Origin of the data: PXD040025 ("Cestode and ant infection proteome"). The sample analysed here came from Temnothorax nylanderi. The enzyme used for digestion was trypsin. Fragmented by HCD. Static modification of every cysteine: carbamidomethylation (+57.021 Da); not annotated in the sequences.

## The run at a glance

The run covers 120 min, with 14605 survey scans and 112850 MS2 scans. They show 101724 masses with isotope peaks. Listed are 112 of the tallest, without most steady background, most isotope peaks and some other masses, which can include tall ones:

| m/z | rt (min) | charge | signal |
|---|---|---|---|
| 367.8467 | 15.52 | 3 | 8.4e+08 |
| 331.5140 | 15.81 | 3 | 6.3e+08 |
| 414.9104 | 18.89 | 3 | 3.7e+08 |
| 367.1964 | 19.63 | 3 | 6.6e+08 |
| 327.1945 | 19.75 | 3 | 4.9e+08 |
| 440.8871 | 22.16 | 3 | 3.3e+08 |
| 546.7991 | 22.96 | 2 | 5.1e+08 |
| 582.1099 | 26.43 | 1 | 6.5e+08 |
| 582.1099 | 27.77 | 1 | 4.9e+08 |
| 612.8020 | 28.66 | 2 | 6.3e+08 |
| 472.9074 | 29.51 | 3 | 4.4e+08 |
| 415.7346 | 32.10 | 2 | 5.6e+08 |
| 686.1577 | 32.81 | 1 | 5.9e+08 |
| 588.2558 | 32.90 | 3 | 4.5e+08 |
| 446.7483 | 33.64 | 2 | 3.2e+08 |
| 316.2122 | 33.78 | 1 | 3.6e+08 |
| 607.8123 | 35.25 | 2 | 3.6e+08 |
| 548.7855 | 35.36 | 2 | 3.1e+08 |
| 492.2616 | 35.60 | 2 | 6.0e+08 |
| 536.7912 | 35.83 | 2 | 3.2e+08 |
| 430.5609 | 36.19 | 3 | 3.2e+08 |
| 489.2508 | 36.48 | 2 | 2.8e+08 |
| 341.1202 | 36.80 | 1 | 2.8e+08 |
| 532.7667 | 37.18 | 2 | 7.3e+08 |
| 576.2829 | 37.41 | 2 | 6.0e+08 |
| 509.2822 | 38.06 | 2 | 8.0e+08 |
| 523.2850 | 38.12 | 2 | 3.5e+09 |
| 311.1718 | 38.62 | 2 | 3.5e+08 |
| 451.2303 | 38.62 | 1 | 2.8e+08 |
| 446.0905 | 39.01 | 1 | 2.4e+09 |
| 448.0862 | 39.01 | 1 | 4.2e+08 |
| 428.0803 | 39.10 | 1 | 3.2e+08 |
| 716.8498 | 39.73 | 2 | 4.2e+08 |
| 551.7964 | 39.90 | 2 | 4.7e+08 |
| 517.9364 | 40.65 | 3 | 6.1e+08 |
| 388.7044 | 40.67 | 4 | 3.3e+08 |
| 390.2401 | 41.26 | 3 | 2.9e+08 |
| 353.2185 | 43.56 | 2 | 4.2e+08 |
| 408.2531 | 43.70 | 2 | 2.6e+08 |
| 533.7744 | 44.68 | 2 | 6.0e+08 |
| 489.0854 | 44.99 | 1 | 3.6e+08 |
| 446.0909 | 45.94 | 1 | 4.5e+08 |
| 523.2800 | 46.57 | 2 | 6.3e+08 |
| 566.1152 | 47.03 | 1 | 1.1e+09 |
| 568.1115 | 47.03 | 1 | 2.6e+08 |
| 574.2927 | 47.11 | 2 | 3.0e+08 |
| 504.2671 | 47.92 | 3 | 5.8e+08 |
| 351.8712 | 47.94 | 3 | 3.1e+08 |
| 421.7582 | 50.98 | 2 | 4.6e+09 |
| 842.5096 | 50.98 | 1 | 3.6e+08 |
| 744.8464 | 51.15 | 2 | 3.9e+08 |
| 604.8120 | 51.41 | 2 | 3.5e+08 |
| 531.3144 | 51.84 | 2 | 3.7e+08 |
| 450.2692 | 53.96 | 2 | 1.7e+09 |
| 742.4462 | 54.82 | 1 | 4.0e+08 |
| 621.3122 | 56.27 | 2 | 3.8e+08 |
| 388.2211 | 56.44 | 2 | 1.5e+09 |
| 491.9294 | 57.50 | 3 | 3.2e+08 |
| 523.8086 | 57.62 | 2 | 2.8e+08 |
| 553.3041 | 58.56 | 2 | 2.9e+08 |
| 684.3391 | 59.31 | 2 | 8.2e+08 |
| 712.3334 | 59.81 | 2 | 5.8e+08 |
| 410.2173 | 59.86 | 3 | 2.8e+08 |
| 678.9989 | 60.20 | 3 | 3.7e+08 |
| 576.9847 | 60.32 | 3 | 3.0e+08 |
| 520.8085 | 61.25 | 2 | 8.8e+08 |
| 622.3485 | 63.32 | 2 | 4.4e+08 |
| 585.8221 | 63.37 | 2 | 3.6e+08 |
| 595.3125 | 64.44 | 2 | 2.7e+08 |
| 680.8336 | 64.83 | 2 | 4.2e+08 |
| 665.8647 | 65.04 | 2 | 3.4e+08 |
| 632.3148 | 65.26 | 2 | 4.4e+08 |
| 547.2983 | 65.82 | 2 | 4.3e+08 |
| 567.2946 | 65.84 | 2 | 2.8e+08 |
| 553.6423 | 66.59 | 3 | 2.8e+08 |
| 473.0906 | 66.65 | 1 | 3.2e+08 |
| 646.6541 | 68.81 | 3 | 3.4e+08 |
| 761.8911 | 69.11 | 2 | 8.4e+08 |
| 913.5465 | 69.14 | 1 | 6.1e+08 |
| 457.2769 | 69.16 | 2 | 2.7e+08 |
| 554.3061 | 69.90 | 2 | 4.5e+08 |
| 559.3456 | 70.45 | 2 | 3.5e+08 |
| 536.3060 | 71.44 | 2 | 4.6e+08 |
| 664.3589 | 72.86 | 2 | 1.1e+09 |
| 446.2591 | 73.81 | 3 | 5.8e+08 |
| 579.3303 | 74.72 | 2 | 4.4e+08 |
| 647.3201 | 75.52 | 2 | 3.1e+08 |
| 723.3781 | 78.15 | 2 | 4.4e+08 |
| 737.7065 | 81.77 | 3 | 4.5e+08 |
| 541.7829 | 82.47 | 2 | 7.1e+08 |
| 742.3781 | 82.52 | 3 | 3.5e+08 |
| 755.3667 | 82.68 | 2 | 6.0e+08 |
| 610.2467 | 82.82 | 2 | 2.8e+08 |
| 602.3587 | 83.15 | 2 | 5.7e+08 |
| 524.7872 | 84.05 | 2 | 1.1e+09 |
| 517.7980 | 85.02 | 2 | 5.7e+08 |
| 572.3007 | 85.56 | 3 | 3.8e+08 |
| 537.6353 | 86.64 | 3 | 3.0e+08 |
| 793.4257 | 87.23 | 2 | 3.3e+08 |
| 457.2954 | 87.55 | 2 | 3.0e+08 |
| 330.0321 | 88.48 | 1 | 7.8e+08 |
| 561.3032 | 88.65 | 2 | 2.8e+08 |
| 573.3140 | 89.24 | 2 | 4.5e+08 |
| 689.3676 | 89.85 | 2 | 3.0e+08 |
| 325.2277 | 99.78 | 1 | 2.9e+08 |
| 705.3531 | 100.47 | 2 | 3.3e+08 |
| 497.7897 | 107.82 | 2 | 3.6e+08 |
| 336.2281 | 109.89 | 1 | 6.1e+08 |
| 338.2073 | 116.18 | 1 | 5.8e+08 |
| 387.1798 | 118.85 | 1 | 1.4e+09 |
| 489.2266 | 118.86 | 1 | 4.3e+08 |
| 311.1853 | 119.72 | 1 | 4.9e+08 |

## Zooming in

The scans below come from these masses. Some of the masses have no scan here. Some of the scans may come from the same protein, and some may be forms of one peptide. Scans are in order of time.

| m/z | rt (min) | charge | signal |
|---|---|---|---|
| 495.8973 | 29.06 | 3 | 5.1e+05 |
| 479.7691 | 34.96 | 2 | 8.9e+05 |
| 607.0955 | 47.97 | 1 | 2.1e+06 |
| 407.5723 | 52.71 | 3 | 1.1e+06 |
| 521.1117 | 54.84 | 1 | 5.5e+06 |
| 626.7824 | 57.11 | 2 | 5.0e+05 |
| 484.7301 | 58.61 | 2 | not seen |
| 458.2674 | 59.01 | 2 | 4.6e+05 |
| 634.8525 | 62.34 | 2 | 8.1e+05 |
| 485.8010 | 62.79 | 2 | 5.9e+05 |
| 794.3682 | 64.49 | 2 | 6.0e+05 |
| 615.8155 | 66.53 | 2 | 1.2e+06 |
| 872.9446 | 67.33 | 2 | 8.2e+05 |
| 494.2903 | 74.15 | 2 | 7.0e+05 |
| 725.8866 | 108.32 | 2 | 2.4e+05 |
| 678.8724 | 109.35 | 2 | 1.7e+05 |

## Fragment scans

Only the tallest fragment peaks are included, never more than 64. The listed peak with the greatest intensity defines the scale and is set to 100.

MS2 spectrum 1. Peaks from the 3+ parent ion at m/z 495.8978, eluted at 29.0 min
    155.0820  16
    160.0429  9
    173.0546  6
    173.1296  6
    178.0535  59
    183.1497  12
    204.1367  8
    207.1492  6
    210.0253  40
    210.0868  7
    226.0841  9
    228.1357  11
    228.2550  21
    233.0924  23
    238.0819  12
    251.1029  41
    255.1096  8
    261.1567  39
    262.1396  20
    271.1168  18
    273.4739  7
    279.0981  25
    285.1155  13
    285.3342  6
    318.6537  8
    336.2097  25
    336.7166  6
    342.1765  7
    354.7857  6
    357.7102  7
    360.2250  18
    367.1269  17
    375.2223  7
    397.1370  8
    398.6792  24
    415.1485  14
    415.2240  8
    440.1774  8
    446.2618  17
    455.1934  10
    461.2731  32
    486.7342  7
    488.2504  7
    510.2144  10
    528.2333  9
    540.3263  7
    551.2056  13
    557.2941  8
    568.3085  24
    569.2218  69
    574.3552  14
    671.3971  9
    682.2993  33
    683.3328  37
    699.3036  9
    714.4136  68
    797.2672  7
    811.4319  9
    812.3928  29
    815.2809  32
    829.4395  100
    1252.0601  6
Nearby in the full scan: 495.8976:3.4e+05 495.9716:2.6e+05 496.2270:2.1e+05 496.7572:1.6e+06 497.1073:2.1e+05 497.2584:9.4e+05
Interpretation: GSCHGDSGGPLTVGGK 90%
From: chymotrypsin (DBV15_01636, A0A4S2L132, Temnothorax longispinosus)
Matched peaks:
    155.0820  16 [none]
    160.0429  9 [none]
    173.0546  6 [none]
    173.1296  6 [none]
    178.0535  59 [none]
    183.1497  12 [none]
    204.1367  8 [y2+]
    207.1492  6 [none]
    210.0253  40 [none]
    210.0868  7 [none]
    226.0841  9 [none]
    228.1357  11 [none]
    228.2550  21 [none]
    233.0924  23 [none]
    238.0819  12 [none]
    251.1029  41 [none]
    255.1096  8 [none]
    261.1567  39 [y3+]
    262.1396  20 [none]
    271.1168  18 [none]
    273.4739  7 [none]
    279.0981  25 [none]
    285.1155  13 [none]
    285.3342  6 [none]
    318.6537  8 [none]
    336.2097  25 [y7++]
    336.7166  6 [none]
    342.1765  7 [none]
    354.7857  6 [none]
    357.7102  7 [none]
    360.2250  18 [y4+]
    367.1269  17 [none]
    375.2223  7 [none]
    397.1370  8 [none]
    398.6792  24 [none]
    415.1485  14 [none]
    415.2240  8 [none]
    440.1774  8 [none]
    446.2618  17 [none]
    455.1934  10 [none]
    461.2731  32 [y5+]
    486.7342  7 [none]
    488.2504  7 [none]
    510.2144  10 [none]
    528.2333  9 [none]
    540.3263  7 [none]
    551.2056  13 [none]
    557.2941  8 [none]
    568.3085  24 [none]
    569.2218  69 [none]
    574.3552  14 [y6+]
    671.3971  9 [y7+]
    682.2993  33 [none]
    683.3328  37 [none]
    699.3036  9 [none]
    714.4136  68 [none]
    797.2672  7 [b9-H2O+]
    811.4319  9 [none]
    812.3928  29 [none]
    815.2809  32 [b9+]
    829.4395  100 [none]
    1252.0601  6 [none]

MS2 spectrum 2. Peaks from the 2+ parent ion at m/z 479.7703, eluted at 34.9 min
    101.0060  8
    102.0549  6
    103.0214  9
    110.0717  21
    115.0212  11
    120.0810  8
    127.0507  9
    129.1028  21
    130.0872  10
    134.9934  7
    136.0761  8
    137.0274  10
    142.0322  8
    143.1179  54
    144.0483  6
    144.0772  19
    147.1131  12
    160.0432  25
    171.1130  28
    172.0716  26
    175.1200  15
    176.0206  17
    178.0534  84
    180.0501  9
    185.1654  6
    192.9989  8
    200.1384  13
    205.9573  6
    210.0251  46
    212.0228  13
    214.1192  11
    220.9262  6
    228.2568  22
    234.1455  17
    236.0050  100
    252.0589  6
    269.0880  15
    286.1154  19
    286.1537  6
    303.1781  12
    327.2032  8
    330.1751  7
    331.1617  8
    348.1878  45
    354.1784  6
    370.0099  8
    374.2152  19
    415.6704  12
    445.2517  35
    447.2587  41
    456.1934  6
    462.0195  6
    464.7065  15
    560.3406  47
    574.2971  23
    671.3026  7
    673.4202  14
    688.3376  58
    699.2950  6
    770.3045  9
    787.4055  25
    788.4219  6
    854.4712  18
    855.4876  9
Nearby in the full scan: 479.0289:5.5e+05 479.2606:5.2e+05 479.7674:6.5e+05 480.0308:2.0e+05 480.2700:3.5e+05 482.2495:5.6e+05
Interpretation: GLTLAEAQR 65%; or anything else 35%
From: Glutamate receptor-interacting protein 2-like (LOC112464762, A0A6J1R4C3, Temnothorax curvispinosus), if the peptide is right
Matched peaks:
    101.0060  8 [none]
    102.0549  6 [imm(E)]
    103.0214  9 [none]
    110.0717  21 [none]
    115.0212  11 [none]
    120.0810  8 [none]
    127.0507  9 [none]
    129.1028  21 [none]
    130.0872  10 [none]
    134.9934  7 [none]
    136.0761  8 [none]
    137.0274  10 [none]
    142.0322  8 [none]
    143.1179  54 [a2+]
    144.0483  6 [none]
    144.0772  19 [none]
    147.1131  12 [none]
    160.0432  25 [none]
    171.1130  28 [b2+]
    172.0716  26 [none]
    175.1200  15 [y1+]
    176.0206  17 [none]
    178.0534  84 [none]
    180.0501  9 [none]
    185.1654  6 [none]
    192.9989  8 [none]
    200.1384  13 [none]
    205.9573  6 [none]
    210.0251  46 [none]
    212.0228  13 [none]
    214.1192  11 [none]
    220.9262  6 [none]
    228.2568  22 [none]
    234.1455  17 [none]
    236.0050  100 [none]
    252.0589  6 [none]
    269.0880  15 [none]
    286.1154  19 [none]
    286.1537  6 [y2-NH3+]
    303.1781  12 [y2+]
    327.2032  8 [none]
    330.1751  7 [none]
    331.1617  8 [none]
    348.1878  45 [none]
    354.1784  6 [none]
    370.0099  8 [none]
    374.2152  19 [y3+]
    415.6704  12 [none]
    445.2517  35 [none]
    447.2587  41 [none]
    456.1934  6 [none]
    462.0195  6 [none]
    464.7065  15 [none]
    560.3406  47 [none]
    574.2971  23 [y5+]
    671.3026  7 [none]
    673.4202  14 [none]
    688.3376  58 [none]
    699.2950  6 [none]
    770.3045  9 [none]
    787.4055  25 [none]
    788.4219  6 [y7+]
    854.4712  18 [none]
    855.4876  9 [none]

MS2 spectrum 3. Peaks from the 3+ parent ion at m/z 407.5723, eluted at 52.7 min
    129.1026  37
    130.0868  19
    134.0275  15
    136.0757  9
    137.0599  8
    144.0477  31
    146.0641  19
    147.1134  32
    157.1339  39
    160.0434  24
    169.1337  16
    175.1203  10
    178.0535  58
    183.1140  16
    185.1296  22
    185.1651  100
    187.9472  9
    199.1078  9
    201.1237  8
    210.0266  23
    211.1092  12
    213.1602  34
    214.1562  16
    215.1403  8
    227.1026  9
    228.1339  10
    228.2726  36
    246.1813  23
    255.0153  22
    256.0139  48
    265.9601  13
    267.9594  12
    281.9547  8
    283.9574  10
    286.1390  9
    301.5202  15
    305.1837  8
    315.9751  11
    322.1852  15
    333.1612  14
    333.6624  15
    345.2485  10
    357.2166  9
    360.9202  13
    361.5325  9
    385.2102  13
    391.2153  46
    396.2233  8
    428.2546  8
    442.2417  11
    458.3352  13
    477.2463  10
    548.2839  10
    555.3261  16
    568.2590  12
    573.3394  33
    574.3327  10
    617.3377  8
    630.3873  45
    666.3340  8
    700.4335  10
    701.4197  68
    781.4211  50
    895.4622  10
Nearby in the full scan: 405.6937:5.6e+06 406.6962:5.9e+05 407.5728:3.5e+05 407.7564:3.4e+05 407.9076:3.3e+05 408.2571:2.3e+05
Interpretation: LVINPELHASK 99%
From: Fatty acid synthase (LOC112452377, A0A6J1PFW0, Temnothorax curvispinosus)
Matched peaks:
    129.1026  37 [y1-H2O+]
    130.0868  19 [y1-NH3+]
    134.0275  15 [none]
    136.0757  9 [none]
    137.0599  8 [none]
    144.0477  31 [none]
    146.0641  19 [none]
    147.1134  32 [y1+]
    157.1339  39 [none]
    160.0434  24 [none]
    169.1337  16 [none]
    175.1203  10 [none]
    178.0535  58 [none]
    183.1140  16 [none]
    185.1296  22 [none]
    185.1651  100 [a2+]
    187.9472  9 [none]
    199.1078  9 [none]
    201.1237  8 [none]
    210.0266  23 [none]
    211.1092  12 [none]
    213.1602  34 [b2+]
    214.1562  16 [none]
    215.1403  8 [none]
    227.1026  9 [none]
    228.1339  10 [none]
    228.2726  36 [none]
    246.1813  23 [none]
    255.0153  22 [none]
    256.0139  48 [none]
    265.9601  13 [none]
    267.9594  12 [none]
    281.9547  8 [none]
    283.9574  10 [none]
    286.1390  9 [none]
    301.5202  15 [none]
    305.1837  8 [y3+]
    315.9751  11 [none]
    322.1852  15 [internal LHA]
    333.1612  14 [none]
    333.6624  15 [none]
    345.2485  10 [none]
    357.2166  9 [none]
    360.9202  13 [none]
    361.5325  9 [none]
    385.2102  13 [none]
    391.2153  46 [y7++]
    396.2233  8 [none]
    428.2546  8 [none]
    442.2417  11 [y4+]
    458.3352  13 [none]
    477.2463  10 [internal PELH]
    548.2839  10 [internal PELHA]
    555.3261  16 [y5+]
    568.2590  12 [none]
    573.3394  33 [none]
    574.3327  10 [none]
    617.3377  8 [none]
    630.3873  45 [none]
    666.3340  8 [none]
    700.4335  10 [none]
    701.4197  68 [none]
    781.4211  50 [y7+]
    895.4622  10 [y8+]

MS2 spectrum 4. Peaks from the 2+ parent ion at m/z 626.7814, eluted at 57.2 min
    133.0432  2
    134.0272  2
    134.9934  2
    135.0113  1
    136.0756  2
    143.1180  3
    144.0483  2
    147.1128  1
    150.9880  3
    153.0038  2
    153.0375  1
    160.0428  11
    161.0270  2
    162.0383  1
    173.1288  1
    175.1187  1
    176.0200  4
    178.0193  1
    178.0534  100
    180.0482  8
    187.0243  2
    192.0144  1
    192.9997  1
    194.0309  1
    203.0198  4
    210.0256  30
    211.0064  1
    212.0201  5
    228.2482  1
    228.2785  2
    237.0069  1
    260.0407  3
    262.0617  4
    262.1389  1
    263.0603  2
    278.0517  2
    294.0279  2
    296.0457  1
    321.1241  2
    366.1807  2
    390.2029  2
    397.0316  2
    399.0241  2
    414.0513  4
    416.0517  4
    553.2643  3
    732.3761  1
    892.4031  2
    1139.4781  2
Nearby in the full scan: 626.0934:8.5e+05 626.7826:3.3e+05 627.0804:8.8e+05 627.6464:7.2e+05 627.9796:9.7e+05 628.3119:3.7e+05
Interpretation: ISCCLDELDK 90%
From: Fatty acid synthase (LOC112452377, A0A6J1PFW0, Temnothorax curvispinosus)
Matched peaks:
    133.0432  2 [imm(C(cam))]
    134.0272  2 [none]
    134.9934  2 [none]
    135.0113  1 [none]
    136.0756  2 [none]
    143.1180  3 [none]
    144.0483  2 [none]
    147.1128  1 [y1+]
    150.9880  3 [none]
    153.0038  2 [none]
    153.0375  1 [none]
    160.0428  11 [none]
    161.0270  2 [none]
    162.0383  1 [none]
    173.1288  1 [a2+]
    175.1187  1 [none]
    176.0200  4 [none]
    178.0193  1 [none]
    178.0534  100 [none]
    180.0482  8 [none]
    187.0243  2 [none]
    192.0144  1 [none]
    192.9997  1 [none]
    194.0309  1 [none]
    203.0198  4 [none]
    210.0256  30 [none]
    211.0064  1 [none]
    212.0201  5 [none]
    228.2482  1 [none]
    228.2785  2 [none]
    237.0069  1 [none]
    260.0407  3 [none]
    262.0617  4 [none]
    262.1389  1 [y2+]
    263.0603  2 [none]
    278.0517  2 [none]
    294.0279  2 [none]
    296.0457  1 [none]
    321.1241  2 [none]
    366.1807  2 [none]
    390.2029  2 [none]
    397.0316  2 [none]
    399.0241  2 [none]
    414.0513  4 [none]
    416.0517  4 [none]
    553.2643  3 [none]
    732.3761  1 [y6+]
    892.4031  2 [y7+]
    1139.4781  2 [y9+]

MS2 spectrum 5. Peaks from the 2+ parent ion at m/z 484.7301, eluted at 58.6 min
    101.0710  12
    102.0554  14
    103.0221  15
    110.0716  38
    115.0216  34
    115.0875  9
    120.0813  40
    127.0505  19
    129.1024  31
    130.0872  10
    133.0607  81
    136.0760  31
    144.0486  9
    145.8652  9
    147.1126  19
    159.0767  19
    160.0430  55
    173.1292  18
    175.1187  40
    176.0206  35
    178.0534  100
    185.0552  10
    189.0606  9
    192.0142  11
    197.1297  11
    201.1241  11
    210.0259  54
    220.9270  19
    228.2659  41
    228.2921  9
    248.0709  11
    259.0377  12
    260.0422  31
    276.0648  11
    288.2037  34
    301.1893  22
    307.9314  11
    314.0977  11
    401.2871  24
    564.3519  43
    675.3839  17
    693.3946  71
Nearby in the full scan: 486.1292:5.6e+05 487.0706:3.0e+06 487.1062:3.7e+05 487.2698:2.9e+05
Interpretation: DCEYLLR 99%
From: Fatty acid synthase (LOC112452377, A0A6J1PFW0, Temnothorax curvispinosus)
Matched peaks:
    101.0710  12 [none]
    102.0554  14 [imm(E)]
    103.0221  15 [none]
    110.0716  38 [none]
    115.0216  34 [none]
    115.0875  9 [none]
    120.0813  40 [none]
    127.0505  19 [none]
    129.1024  31 [none]
    130.0872  10 [none]
    133.0607  81 [none]
    136.0760  31 [imm(Y)]
    144.0486  9 [none]
    145.8652  9 [none]
    147.1126  19 [none]
    159.0767  19 [none]
    160.0430  55 [none]
    173.1292  18 [none]
    175.1187  40 [y1+]
    176.0206  35 [none]
    178.0534  100 [none]
    185.0552  10 [none]
    189.0606  9 [none]
    192.0142  11 [none]
    197.1297  11 [none]
    201.1241  11 [none]
    210.0259  54 [none]
    220.9270  19 [none]
    228.2659  41 [none]
    228.2921  9 [none]
    248.0709  11 [a2+]
    259.0377  12 [none]
    260.0422  31 [none]
    276.0648  11 [b2+]
    288.2037  34 [y2+]
    301.1893  22 [none]
    307.9314  11 [none]
    314.0977  11 [none]
    401.2871  24 [y3+]
    564.3519  43 [y4+]
    675.3839  17 [y5-H2O+]
    693.3946  71 [y5+]

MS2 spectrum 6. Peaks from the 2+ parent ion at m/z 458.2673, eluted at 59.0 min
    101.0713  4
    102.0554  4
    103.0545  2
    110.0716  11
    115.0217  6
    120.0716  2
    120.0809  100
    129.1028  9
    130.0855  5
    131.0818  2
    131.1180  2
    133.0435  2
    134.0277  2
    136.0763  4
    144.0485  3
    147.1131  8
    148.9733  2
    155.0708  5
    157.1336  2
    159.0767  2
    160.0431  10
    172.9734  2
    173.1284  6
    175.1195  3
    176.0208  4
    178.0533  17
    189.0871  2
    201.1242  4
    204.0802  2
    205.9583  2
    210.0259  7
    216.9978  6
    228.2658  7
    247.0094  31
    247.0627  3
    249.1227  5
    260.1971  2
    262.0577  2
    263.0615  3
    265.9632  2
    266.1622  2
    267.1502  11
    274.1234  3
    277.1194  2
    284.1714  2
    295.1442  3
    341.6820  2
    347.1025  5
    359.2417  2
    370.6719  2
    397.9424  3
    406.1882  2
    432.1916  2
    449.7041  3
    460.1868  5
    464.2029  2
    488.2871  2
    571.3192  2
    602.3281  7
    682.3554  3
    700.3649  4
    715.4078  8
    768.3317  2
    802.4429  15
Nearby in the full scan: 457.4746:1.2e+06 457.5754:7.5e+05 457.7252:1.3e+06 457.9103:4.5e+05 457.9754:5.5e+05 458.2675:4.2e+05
Interpretation: ISLNEAIR 90%
From: Fatty acid synthase (LOC112452377, A0A6J1PFW0, Temnothorax curvispinosus)
Matched peaks:
    101.0713  4 [none]
    102.0554  4 [imm(E)]
    103.0545  2 [none]
    110.0716  11 [none]
    115.0217  6 [none]
    120.0716  2 [none]
    120.0809  100 [none]
    129.1028  9 [none]
    130.0855  5 [none]
    131.0818  2 [none]
    131.1180  2 [none]
    133.0435  2 [none]
    134.0277  2 [none]
    136.0763  4 [none]
    144.0485  3 [none]
    147.1131  8 [none]
    148.9733  2 [none]
    155.0708  5 [none]
    157.1336  2 [none]
    159.0767  2 [none]
    160.0431  10 [none]
    172.9734  2 [none]
    173.1284  6 [a2+]
    175.1195  3 [y1+]
    176.0208  4 [none]
    178.0533  17 [none]
    189.0871  2 [none]
    201.1242  4 [b2+]
    204.0802  2 [none]
    205.9583  2 [none]
    210.0259  7 [none]
    216.9978  6 [none]
    228.2658  7 [none]
    247.0094  31 [none]
    247.0627  3 [none]
    249.1227  5 [none]
    260.1971  2 [none]
    262.0577  2 [none]
    263.0615  3 [none]
    265.9632  2 [none]
    266.1622  2 [none]
    267.1502  11 [none]
    274.1234  3 [none]
    277.1194  2 [none]
    284.1714  2 [none]
    295.1442  3 [none]
    341.6820  2 [none]
    347.1025  5 [none]
    359.2417  2 [y3+]
    370.6719  2 [none]
    397.9424  3 [none]
    406.1882  2 [none]
    432.1916  2 [none]
    449.7041  3 [none]
    460.1868  5 [none]
    464.2029  2 [none]
    488.2871  2 [y4+]
    571.3192  2 [none]
    602.3281  7 [y5+]
    682.3554  3 [none]
    700.3649  4 [none]
    715.4078  8 [y6+]
    768.3317  2 [none]
    802.4429  15 [y7+]

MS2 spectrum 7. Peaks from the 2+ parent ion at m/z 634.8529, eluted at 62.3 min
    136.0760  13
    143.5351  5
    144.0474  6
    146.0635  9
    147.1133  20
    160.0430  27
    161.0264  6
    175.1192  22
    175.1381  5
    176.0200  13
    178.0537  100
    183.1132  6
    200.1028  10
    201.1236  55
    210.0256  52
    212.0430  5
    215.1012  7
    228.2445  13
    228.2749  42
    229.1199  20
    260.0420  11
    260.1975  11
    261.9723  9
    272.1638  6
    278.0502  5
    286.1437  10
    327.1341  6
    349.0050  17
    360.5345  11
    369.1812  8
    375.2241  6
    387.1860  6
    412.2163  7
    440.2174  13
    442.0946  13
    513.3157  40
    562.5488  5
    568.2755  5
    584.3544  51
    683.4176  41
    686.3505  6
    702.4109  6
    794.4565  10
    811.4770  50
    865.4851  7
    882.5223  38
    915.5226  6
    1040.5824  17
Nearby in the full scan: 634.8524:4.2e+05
Interpretation: DLGTAQVAPLQR 99%
From: isopentenyl-diphosphate Delta-isomerase (LOC112455726, A0A6J1PUR4, Temnothorax curvispinosus)
Matched peaks:
    136.0760  13 [none]
    143.5351  5 [none]
    144.0474  6 [none]
    146.0635  9 [none]
    147.1133  20 [none]
    160.0430  27 [none]
    161.0264  6 [none]
    175.1192  22 [y1+]
    175.1381  5 [none]
    176.0200  13 [none]
    178.0537  100 [none]
    183.1132  6 [none]
    200.1028  10 [internal AQ]
    201.1236  55 [a2+]
    210.0256  52 [none]
    212.0430  5 [none]
    215.1012  7 [none]
    228.2445  13 [none]
    228.2749  42 [none]
    229.1199  20 [b2+]
    260.0420  11 [none]
    260.1975  11 [none]
    261.9723  9 [none]
    272.1638  6 [none]
    278.0502  5 [none]
    286.1437  10 [b3+]
    327.1341  6 [none]
    349.0050  17 [none]
    360.5345  11 [none]
    369.1812  8 [b4-H2O+]
    375.2241  6 [none]
    387.1860  6 [b4+]
    412.2163  7 [none]
    440.2174  13 [b5-H2O+]
    442.0946  13 [none]
    513.3157  40 [y4+]
    562.5488  5 [none]
    568.2755  5 [b6-H2O+]
    584.3544  51 [y5+]
    683.4176  41 [y6+]
    686.3505  6 [none]
    702.4109  6 [none]
    794.4565  10 [y7-NH3+]
    811.4770  50 [y7+]
    865.4851  7 [y8-NH3+]
    882.5223  38 [y8+]
    915.5226  6 [none]
    1040.5824  17 [y10+]

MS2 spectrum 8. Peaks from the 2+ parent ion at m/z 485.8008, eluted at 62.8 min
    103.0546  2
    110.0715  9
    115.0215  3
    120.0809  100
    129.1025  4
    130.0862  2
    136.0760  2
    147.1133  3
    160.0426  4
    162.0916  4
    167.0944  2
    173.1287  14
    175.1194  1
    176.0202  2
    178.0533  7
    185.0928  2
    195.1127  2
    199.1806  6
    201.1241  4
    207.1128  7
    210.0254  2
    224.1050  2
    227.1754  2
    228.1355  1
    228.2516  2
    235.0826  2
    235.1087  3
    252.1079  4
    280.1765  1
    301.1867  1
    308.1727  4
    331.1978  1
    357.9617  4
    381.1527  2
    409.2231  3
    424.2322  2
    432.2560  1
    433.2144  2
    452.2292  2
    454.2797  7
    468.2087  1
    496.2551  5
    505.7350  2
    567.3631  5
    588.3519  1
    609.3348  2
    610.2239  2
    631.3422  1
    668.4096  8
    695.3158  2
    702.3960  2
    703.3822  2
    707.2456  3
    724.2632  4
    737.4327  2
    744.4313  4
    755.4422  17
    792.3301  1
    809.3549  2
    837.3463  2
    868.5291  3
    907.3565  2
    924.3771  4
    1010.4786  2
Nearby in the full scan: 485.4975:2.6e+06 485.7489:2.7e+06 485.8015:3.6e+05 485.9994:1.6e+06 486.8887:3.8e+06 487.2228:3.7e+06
Interpretation: IIINIQEK 35%; or anything else 65%
From: Fatty acid synthase (LOC112452377, A0A6J1PFW0, Temnothorax curvispinosus), if the peptide is right
Matched peaks:
    103.0546  2 [none]
    110.0715  9 [none]
    115.0215  3 [none]
    120.0809  100 [none]
    129.1025  4 [y1-H2O+]
    130.0862  2 [y1-NH3+]
    136.0760  2 [none]
    147.1133  3 [y1+]
    160.0426  4 [none]
    162.0916  4 [none]
    167.0944  2 [none]
    173.1287  14 [none]
    175.1194  1 [none]
    176.0202  2 [none]
    178.0533  7 [none]
    185.0928  2 [none]
    195.1127  2 [none]
    199.1806  6 [a2+]
    201.1241  4 [none]
    207.1128  7 [none]
    210.0254  2 [none]
    224.1050  2 [none]
    227.1754  2 [b2+]
    228.1355  1 [none]
    228.2516  2 [none]
    235.0826  2 [none]
    235.1087  3 [none]
    252.1079  4 [none]
    280.1765  1 [none]
    301.1867  1 [none]
    308.1727  4 [none]
    331.1978  1 [none]
    357.9617  4 [none]
    381.1527  2 [none]
    409.2231  3 [none]
    424.2322  2 [none]
    432.2560  1 [none]
    433.2144  2 [none]
    452.2292  2 [none]
    454.2797  7 [none]
    468.2087  1 [none]
    496.2551  5 [none]
    505.7350  2 [none]
    567.3631  5 [none]
    588.3519  1 [none]
    609.3348  2 [none]
    610.2239  2 [none]
    631.3422  1 [y5+]
    668.4096  8 [none]
    695.3158  2 [none]
    702.3960  2 [none]
    703.3822  2 [none]
    707.2456  3 [none]
    724.2632  4 [none]
    737.4327  2 [none]
    744.4313  4 [y6+]
    755.4422  17 [none]
    792.3301  1 [none]
    809.3549  2 [none]
    837.3463  2 [none]
    868.5291  3 [none]
    907.3565  2 [none]
    924.3771  4 [none]
    1010.4786  2 [none]

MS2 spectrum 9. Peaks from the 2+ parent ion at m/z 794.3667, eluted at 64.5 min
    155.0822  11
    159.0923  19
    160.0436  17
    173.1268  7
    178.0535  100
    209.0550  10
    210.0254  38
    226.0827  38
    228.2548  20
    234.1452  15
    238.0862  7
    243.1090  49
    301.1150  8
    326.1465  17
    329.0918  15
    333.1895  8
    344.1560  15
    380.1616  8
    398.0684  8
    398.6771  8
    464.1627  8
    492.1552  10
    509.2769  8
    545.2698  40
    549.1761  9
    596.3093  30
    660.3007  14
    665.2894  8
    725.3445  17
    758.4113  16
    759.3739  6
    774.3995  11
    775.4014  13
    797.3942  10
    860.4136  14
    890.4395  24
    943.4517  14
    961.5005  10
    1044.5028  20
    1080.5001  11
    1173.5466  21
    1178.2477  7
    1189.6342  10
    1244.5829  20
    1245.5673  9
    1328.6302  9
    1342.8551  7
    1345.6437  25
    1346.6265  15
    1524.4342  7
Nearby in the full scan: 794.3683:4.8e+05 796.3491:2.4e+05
Interpretation: NQTAETFAESFQSK 99%
From: Fatty acid synthase (LOC112452377, A0A6J1PFW0, Temnothorax curvispinosus)
Matched peaks:
    155.0822  11 [none]
    159.0923  19 [none]
    160.0436  17 [none]
    173.1268  7 [none]
    178.0535  100 [none]
    209.0550  10 [none]
    210.0254  38 [none]
    226.0827  38 [b2-NH3+]
    228.2548  20 [none]
    234.1452  15 [y2+]
    238.0862  7 [none]
    243.1090  49 [b2+]
    301.1150  8 [none]
    326.1465  17 [b3-H2O+]
    329.0918  15 [none]
    333.1895  8 [none]
    344.1560  15 [b3+]
    380.1616  8 [none]
    398.0684  8 [none]
    398.6771  8 [none]
    464.1627  8 [none]
    492.1552  10 [none]
    509.2769  8 [y4+]
    545.2698  40 [none]
    549.1761  9 [none]
    596.3093  30 [y5+]
    660.3007  14 [none]
    665.2894  8 [none]
    725.3445  17 [y6+]
    758.4113  16 [none]
    759.3739  6 [none]
    774.3995  11 [none]
    775.4014  13 [none]
    797.3942  10 [none]
    860.4136  14 [none]
    890.4395  24 [none]
    943.4517  14 [y8+]
    961.5005  10 [none]
    1044.5028  20 [y9+]
    1080.5001  11 [none]
    1173.5466  21 [y10+]
    1178.2477  7 [none]
    1189.6342  10 [none]
    1244.5829  20 [y11+]
    1245.5673  9 [none]
    1328.6302  9 [none]
    1342.8551  7 [none]
    1345.6437  25 [y12+]
    1346.6265  15 [none]
    1524.4342  7 [none]

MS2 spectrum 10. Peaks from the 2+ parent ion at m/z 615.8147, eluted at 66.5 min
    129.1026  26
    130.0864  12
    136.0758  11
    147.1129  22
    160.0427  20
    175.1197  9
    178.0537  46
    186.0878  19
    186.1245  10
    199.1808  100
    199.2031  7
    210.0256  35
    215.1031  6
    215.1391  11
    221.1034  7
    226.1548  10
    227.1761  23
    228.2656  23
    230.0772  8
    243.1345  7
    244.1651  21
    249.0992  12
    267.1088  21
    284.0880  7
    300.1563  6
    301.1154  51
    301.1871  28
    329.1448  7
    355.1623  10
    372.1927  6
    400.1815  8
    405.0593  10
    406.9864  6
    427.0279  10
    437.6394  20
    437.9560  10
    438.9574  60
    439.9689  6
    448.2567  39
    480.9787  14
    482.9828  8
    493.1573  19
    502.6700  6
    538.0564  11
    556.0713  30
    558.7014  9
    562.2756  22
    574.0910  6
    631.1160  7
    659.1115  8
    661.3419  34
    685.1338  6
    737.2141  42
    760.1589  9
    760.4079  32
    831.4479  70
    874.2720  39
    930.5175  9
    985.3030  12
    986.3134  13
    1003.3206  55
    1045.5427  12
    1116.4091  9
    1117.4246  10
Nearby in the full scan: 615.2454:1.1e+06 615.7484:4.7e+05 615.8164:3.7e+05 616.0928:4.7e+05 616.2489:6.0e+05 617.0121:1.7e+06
Interpretation: ANDVAVVSGWGR 99%
From: chymotrypsin (DBV15_01636, A0A4S2L132, Temnothorax longispinosus)
Matched peaks:
    129.1026  26 [none]
    130.0864  12 [none]
    136.0758  11 [none]
    147.1129  22 [none]
    160.0427  20 [none]
    175.1197  9 [y1+]
    178.0537  46 [none]
    186.0878  19 [b2+]
    186.1245  10 [none]
    199.1808  100 [none]
    199.2031  7 [none]
    210.0256  35 [none]
    215.1031  6 [none]
    215.1391  11 [none]
    221.1034  7 [none]
    226.1548  10 [none]
    227.1761  23 [none]
    228.2656  23 [none]
    230.0772  8 [none]
    243.1345  7 [none]
    244.1651  21 [none]
    249.0992  12 [none]
    267.1088  21 [none]
    284.0880  7 [b3-NH3+]
    300.1563  6 [none]
    301.1154  51 [b3+]
    301.1871  28 [none]
    329.1448  7 [internal NDV]
    355.1623  10 [none]
    372.1927  6 [y7-NH3++]
    400.1815  8 [b4+]
    405.0593  10 [none]
    406.9864  6 [none]
    427.0279  10 [none]
    437.6394  20 [none]
    437.9560  10 [none]
    438.9574  60 [none]
    439.9689  6 [none]
    448.2567  39 [none]
    480.9787  14 [none]
    482.9828  8 [none]
    493.1573  19 [none]
    502.6700  6 [none]
    538.0564  11 [none]
    556.0713  30 [none]
    558.7014  9 [none]
    562.2756  22 [y5+]
    574.0910  6 [none]
    631.1160  7 [none]
    659.1115  8 [none]
    661.3419  34 [y6+]
    685.1338  6 [none]
    737.2141  42 [none]
    760.1589  9 [none]
    760.4079  32 [y7+]
    831.4479  70 [y8+]
    874.2720  39 [none]
    930.5175  9 [y9+]
    985.3030  12 [none]
    986.3134  13 [none]
    1003.3206  55 [none]
    1045.5427  12 [y10+]
    1116.4091  9 [none]
    1117.4246  10 [none]

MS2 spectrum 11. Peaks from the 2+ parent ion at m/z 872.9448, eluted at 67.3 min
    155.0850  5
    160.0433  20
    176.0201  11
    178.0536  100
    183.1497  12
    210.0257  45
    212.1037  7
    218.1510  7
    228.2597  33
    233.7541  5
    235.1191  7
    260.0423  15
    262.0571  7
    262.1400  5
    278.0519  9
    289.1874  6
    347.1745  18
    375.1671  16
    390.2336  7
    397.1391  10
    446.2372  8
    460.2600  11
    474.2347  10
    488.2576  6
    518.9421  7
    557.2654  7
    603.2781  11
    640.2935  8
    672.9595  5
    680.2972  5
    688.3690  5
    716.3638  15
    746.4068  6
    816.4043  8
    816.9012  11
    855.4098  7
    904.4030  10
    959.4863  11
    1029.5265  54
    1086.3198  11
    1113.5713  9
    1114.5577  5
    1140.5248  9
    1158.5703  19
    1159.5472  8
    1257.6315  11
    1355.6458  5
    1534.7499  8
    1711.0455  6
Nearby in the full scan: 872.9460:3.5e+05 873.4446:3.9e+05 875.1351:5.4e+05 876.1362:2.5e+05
Interpretation: LPGGYVEPGENIETAAK 99%
From: Nucleoside diphosphate-linked moiety X motif 6 (LOC112455263, A0A6J1PSL3, Temnothorax curvispinosus)
Matched peaks:
    155.0850  5 [none]
    160.0433  20 [none]
    176.0201  11 [none]
    178.0536  100 [none]
    183.1497  12 [a2+]
    210.0257  45 [none]
    212.1037  7 [internal PGG]
    218.1510  7 [y2+]
    228.2597  33 [none]
    233.7541  5 [none]
    235.1191  7 [none]
    260.0423  15 [none]
    262.0571  7 [none]
    262.1400  5 [none]
    278.0519  9 [none]
    289.1874  6 [y3+]
    347.1745  18 [none]
    375.1671  16 [internal PGGY]
    390.2336  7 [y4+]
    397.1391  10 [none]
    446.2372  8 [none]
    460.2600  11 [a5+]
    474.2347  10 [internal PGGYV]
    488.2576  6 [b5+]
    518.9421  7 [none]
    557.2654  7 [none]
    603.2781  11 [internal PGGYVE]
    640.2935  8 [internal PGENIE]
    672.9595  5 [none]
    680.2972  5 [none]
    688.3690  5 [a7+]
    716.3638  15 [b7+]
    746.4068  6 [y7+]
    816.4043  8 [y16++]
    816.9012  11 [y16++ M+1]
    855.4098  7 [none]
    904.4030  10 [none]
    959.4863  11 [none]
    1029.5265  54 [y10+]
    1086.3198  11 [none]
    1113.5713  9 [none]
    1114.5577  5 [none]
    1140.5248  9 [none]
    1158.5703  19 [y11+]
    1159.5472  8 [none]
    1257.6315  11 [y12+]
    1355.6458  5 [b13+]
    1534.7499  8 [y15+]
    1711.0455  6 [none]

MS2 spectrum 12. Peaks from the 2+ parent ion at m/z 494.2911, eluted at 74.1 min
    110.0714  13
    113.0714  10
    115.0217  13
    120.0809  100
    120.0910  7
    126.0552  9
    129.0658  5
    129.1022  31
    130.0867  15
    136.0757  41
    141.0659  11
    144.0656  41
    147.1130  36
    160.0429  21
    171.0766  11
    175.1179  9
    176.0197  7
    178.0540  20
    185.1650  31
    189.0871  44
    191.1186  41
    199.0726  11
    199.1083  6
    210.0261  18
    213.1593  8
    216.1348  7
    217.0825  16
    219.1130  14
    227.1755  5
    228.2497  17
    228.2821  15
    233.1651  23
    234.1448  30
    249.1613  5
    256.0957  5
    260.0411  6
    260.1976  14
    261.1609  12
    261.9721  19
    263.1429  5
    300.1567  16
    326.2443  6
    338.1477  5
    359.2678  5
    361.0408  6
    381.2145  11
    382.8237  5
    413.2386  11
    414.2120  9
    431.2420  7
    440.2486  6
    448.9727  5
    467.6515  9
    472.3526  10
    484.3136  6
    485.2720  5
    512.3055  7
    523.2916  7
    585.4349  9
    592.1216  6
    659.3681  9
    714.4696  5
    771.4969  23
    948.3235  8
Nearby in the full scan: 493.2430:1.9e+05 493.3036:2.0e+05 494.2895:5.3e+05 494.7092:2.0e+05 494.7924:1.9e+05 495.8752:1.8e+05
Interpretation: DTGEILVIK 99%
From: Nucleoside diphosphate-linked moiety X motif 6 (LOC112455263, A0A6J1PSL3, Temnothorax curvispinosus)
Matched peaks:
    110.0714  13 [none]
    113.0714  10 [none]
    115.0217  13 [none]
    120.0809  100 [none]
    120.0910  7 [none]
    126.0552  9 [none]
    129.0658  5 [none]
    129.1022  31 [y1-H2O+]
    130.0867  15 [y1-NH3+]
    136.0757  41 [none]
    141.0659  11 [none]
    144.0656  41 [none]
    147.1130  36 [y1+]
    160.0429  21 [none]
    171.0766  11 [none]
    175.1179  9 [none]
    176.0197  7 [none]
    178.0540  20 [none]
    185.1650  31 [none]
    189.0871  44 [a2+]
    191.1186  41 [none]
    199.0726  11 [b2-H2O+]
    199.1083  6 [none]
    210.0261  18 [none]
    213.1593  8 [none]
    216.1348  7 [none]
    217.0825  16 [b2+]
    219.1130  14 [none]
    227.1755  5 [none]
    228.2497  17 [none]
    228.2821  15 [none]
    233.1651  23 [none]
    234.1448  30 [none]
    249.1613  5 [none]
    256.0957  5 [b3-H2O+]
    260.0411  6 [none]
    260.1976  14 [y2+]
    261.1609  12 [none]
    261.9721  19 [none]
    263.1429  5 [none]
    300.1567  16 [internal GEI]
    326.2443  6 [internal ILV]
    338.1477  5 [none]
    359.2678  5 [y3+]
    361.0408  6 [none]
    381.2145  11 [none]
    382.8237  5 [none]
    413.2386  11 [internal GEIL]
    414.2120  9 [none]
    431.2420  7 [none]
    440.2486  6 [none]
    448.9727  5 [none]
    467.6515  9 [none]
    472.3526  10 [y4+]
    484.3136  6 [none]
    485.2720  5 [none]
    512.3055  7 [none]
    523.2916  7 [none]
    585.4349  9 [y5+]
    592.1216  6 [none]
    659.3681  9 [none]
    714.4696  5 [y6+]
    771.4969  23 [y7+]
    948.3235  8 [none]

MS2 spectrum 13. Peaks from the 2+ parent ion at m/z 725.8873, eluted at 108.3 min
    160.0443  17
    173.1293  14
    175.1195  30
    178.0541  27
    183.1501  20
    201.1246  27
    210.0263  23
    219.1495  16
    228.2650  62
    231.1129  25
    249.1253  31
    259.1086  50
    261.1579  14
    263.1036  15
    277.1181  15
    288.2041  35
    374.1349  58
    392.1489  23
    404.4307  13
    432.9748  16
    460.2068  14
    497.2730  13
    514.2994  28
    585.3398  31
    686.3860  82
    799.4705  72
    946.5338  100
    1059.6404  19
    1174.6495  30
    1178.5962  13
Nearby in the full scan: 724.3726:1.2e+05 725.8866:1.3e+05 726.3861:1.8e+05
Interpretation: EFDIFLTAPEIR 99%
From: Fatty acid synthase (LOC112452377, A0A6J1PFW0, Temnothorax curvispinosus)
Matched peaks:
    160.0443  17 [none]
    173.1293  14 [none]
    175.1195  30 [y1+]
    178.0541  27 [none]
    183.1501  20 [none]
    201.1246  27 [none]
    210.0263  23 [none]
    219.1495  16 [none]
    228.2650  62 [none]
    231.1129  25 [none]
    249.1253  31 [a2+]
    259.1086  50 [b2-H2O+]
    261.1579  14 [none]
    263.1036  15 [internal FD]
    277.1181  15 [b2+]
    288.2041  35 [y2+]
    374.1349  58 [b3-H2O+]
    392.1489  23 [b3+]
    404.4307  13 [none]
    432.9748  16 [none]
    460.2068  14 [none]
    497.2730  13 [y4-NH3+]
    514.2994  28 [y4+]
    585.3398  31 [y5+]
    686.3860  82 [y6+]
    799.4705  72 [y7+]
    946.5338  100 [y8+]
    1059.6404  19 [none]
    1174.6495  30 [y10+]
    1178.5962  13 [none]

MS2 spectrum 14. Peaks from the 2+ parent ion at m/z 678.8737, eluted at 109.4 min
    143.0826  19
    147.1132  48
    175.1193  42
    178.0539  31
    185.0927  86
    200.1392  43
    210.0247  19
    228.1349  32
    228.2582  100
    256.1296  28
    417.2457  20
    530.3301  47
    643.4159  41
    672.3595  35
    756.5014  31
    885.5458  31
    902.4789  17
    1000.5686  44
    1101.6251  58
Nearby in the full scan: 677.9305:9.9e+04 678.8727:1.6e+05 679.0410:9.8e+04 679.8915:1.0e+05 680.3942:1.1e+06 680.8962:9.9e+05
Interpretation: [Acetyl]-AAATDELILLER 99%
From: Proteasome adapter and scaffold protein ECM29 (LOC112459370, A0A6J1QEQ1, Temnothorax curvispinosus)
Matched peaks:
    143.0826  19 [internal AA]
    147.1132  48 [none]
    175.1193  42 [y1+]
    178.0539  31 [none]
    185.0927  86 [b2+]
    200.1392  43 [none]
    210.0247  19 [none]
    228.1349  32 [a3+]
    228.2582  100 [none]
    256.1296  28 [b3+]
    417.2457  20 [y3+]
    530.3301  47 [y4+]
    643.4159  41 [y5+]
    672.3595  35 [none]
    756.5014  31 [y6+]
    885.5458  31 [y7+]
    902.4789  17 [none]
    1000.5686  44 [y8+]
    1101.6251  58 [y9+]

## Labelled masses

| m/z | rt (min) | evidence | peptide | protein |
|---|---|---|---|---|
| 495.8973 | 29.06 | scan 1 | GSCHGDSGGPLTVGGK | chymotrypsin (A0A4S2L132) |
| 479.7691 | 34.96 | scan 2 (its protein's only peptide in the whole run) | GLTLAEAQR (uncertain) | Glutamate receptor-interacting protein 2-like (A0A6J1R4C3), if the peptide is right (rests on one peptide) |
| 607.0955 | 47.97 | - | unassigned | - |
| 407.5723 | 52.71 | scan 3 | LVINPELHASK | Fatty acid synthase (A0A6J1PFW0) |
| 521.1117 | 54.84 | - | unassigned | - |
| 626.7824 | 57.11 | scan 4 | ISCCLDELDK | Fatty acid synthase (A0A6J1PFW0) |
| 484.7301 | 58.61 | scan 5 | DCEYLLR | Fatty acid synthase (A0A6J1PFW0) |
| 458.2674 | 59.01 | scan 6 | ISLNEAIR | Fatty acid synthase (A0A6J1PFW0) |
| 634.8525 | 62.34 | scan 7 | DLGTAQVAPLQR | isopentenyl-diphosphate Delta-isomerase (A0A6J1PUR4) |
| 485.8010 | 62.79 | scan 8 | IIINIQEK (only a guess) | Fatty acid synthase (A0A6J1PFW0), if the peptide is right |
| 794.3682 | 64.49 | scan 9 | NQTAETFAESFQSK | Fatty acid synthase (A0A6J1PFW0) |
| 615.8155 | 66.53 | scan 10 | ANDVAVVSGWGR | chymotrypsin (A0A4S2L132) |
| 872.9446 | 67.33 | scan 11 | LPGGYVEPGENIETAAK | Nucleoside diphosphate-linked moiety X motif 6 (A0A6J1PSL3) |
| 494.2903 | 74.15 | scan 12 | DTGEILVIK | Nucleoside diphosphate-linked moiety X motif 6 (A0A6J1PSL3) |
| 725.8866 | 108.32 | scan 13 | EFDIFLTAPEIR | Fatty acid synthase (A0A6J1PFW0) |
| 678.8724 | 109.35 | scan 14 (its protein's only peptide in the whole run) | [Acetyl]-AAATDELILLER | Proteasome adapter and scaffold protein ECM29 (A0A6J1QEQ1) (rests on one peptide) |

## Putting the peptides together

- Scans 1 and 10: 2 peptides of chymotrypsin (DBV15_01636, A0A4S2L132, Temnothorax longispinosus). These scans cover residues 146-157 and 207-222 of its 256 residues.
- Scans 3, 4, 5, 6, 9 and 13: 6 peptides of Fatty acid synthase (LOC112452377, A0A6J1PFW0, Temnothorax curvispinosus). These scans cover residues 220-230, 299-306, 994-1000, 1025-1038, 1132-1141 and 1210-1221 of its 1539 residues. Scan 8 may belong here too.
- Scans 11 and 12: 2 peptides of Nucleoside diphosphate-linked moiety X motif 6 (LOC112455263, A0A6J1PSL3, Temnothorax curvispinosus). These scans cover residues 771-779 and 791-807 of its 927 residues.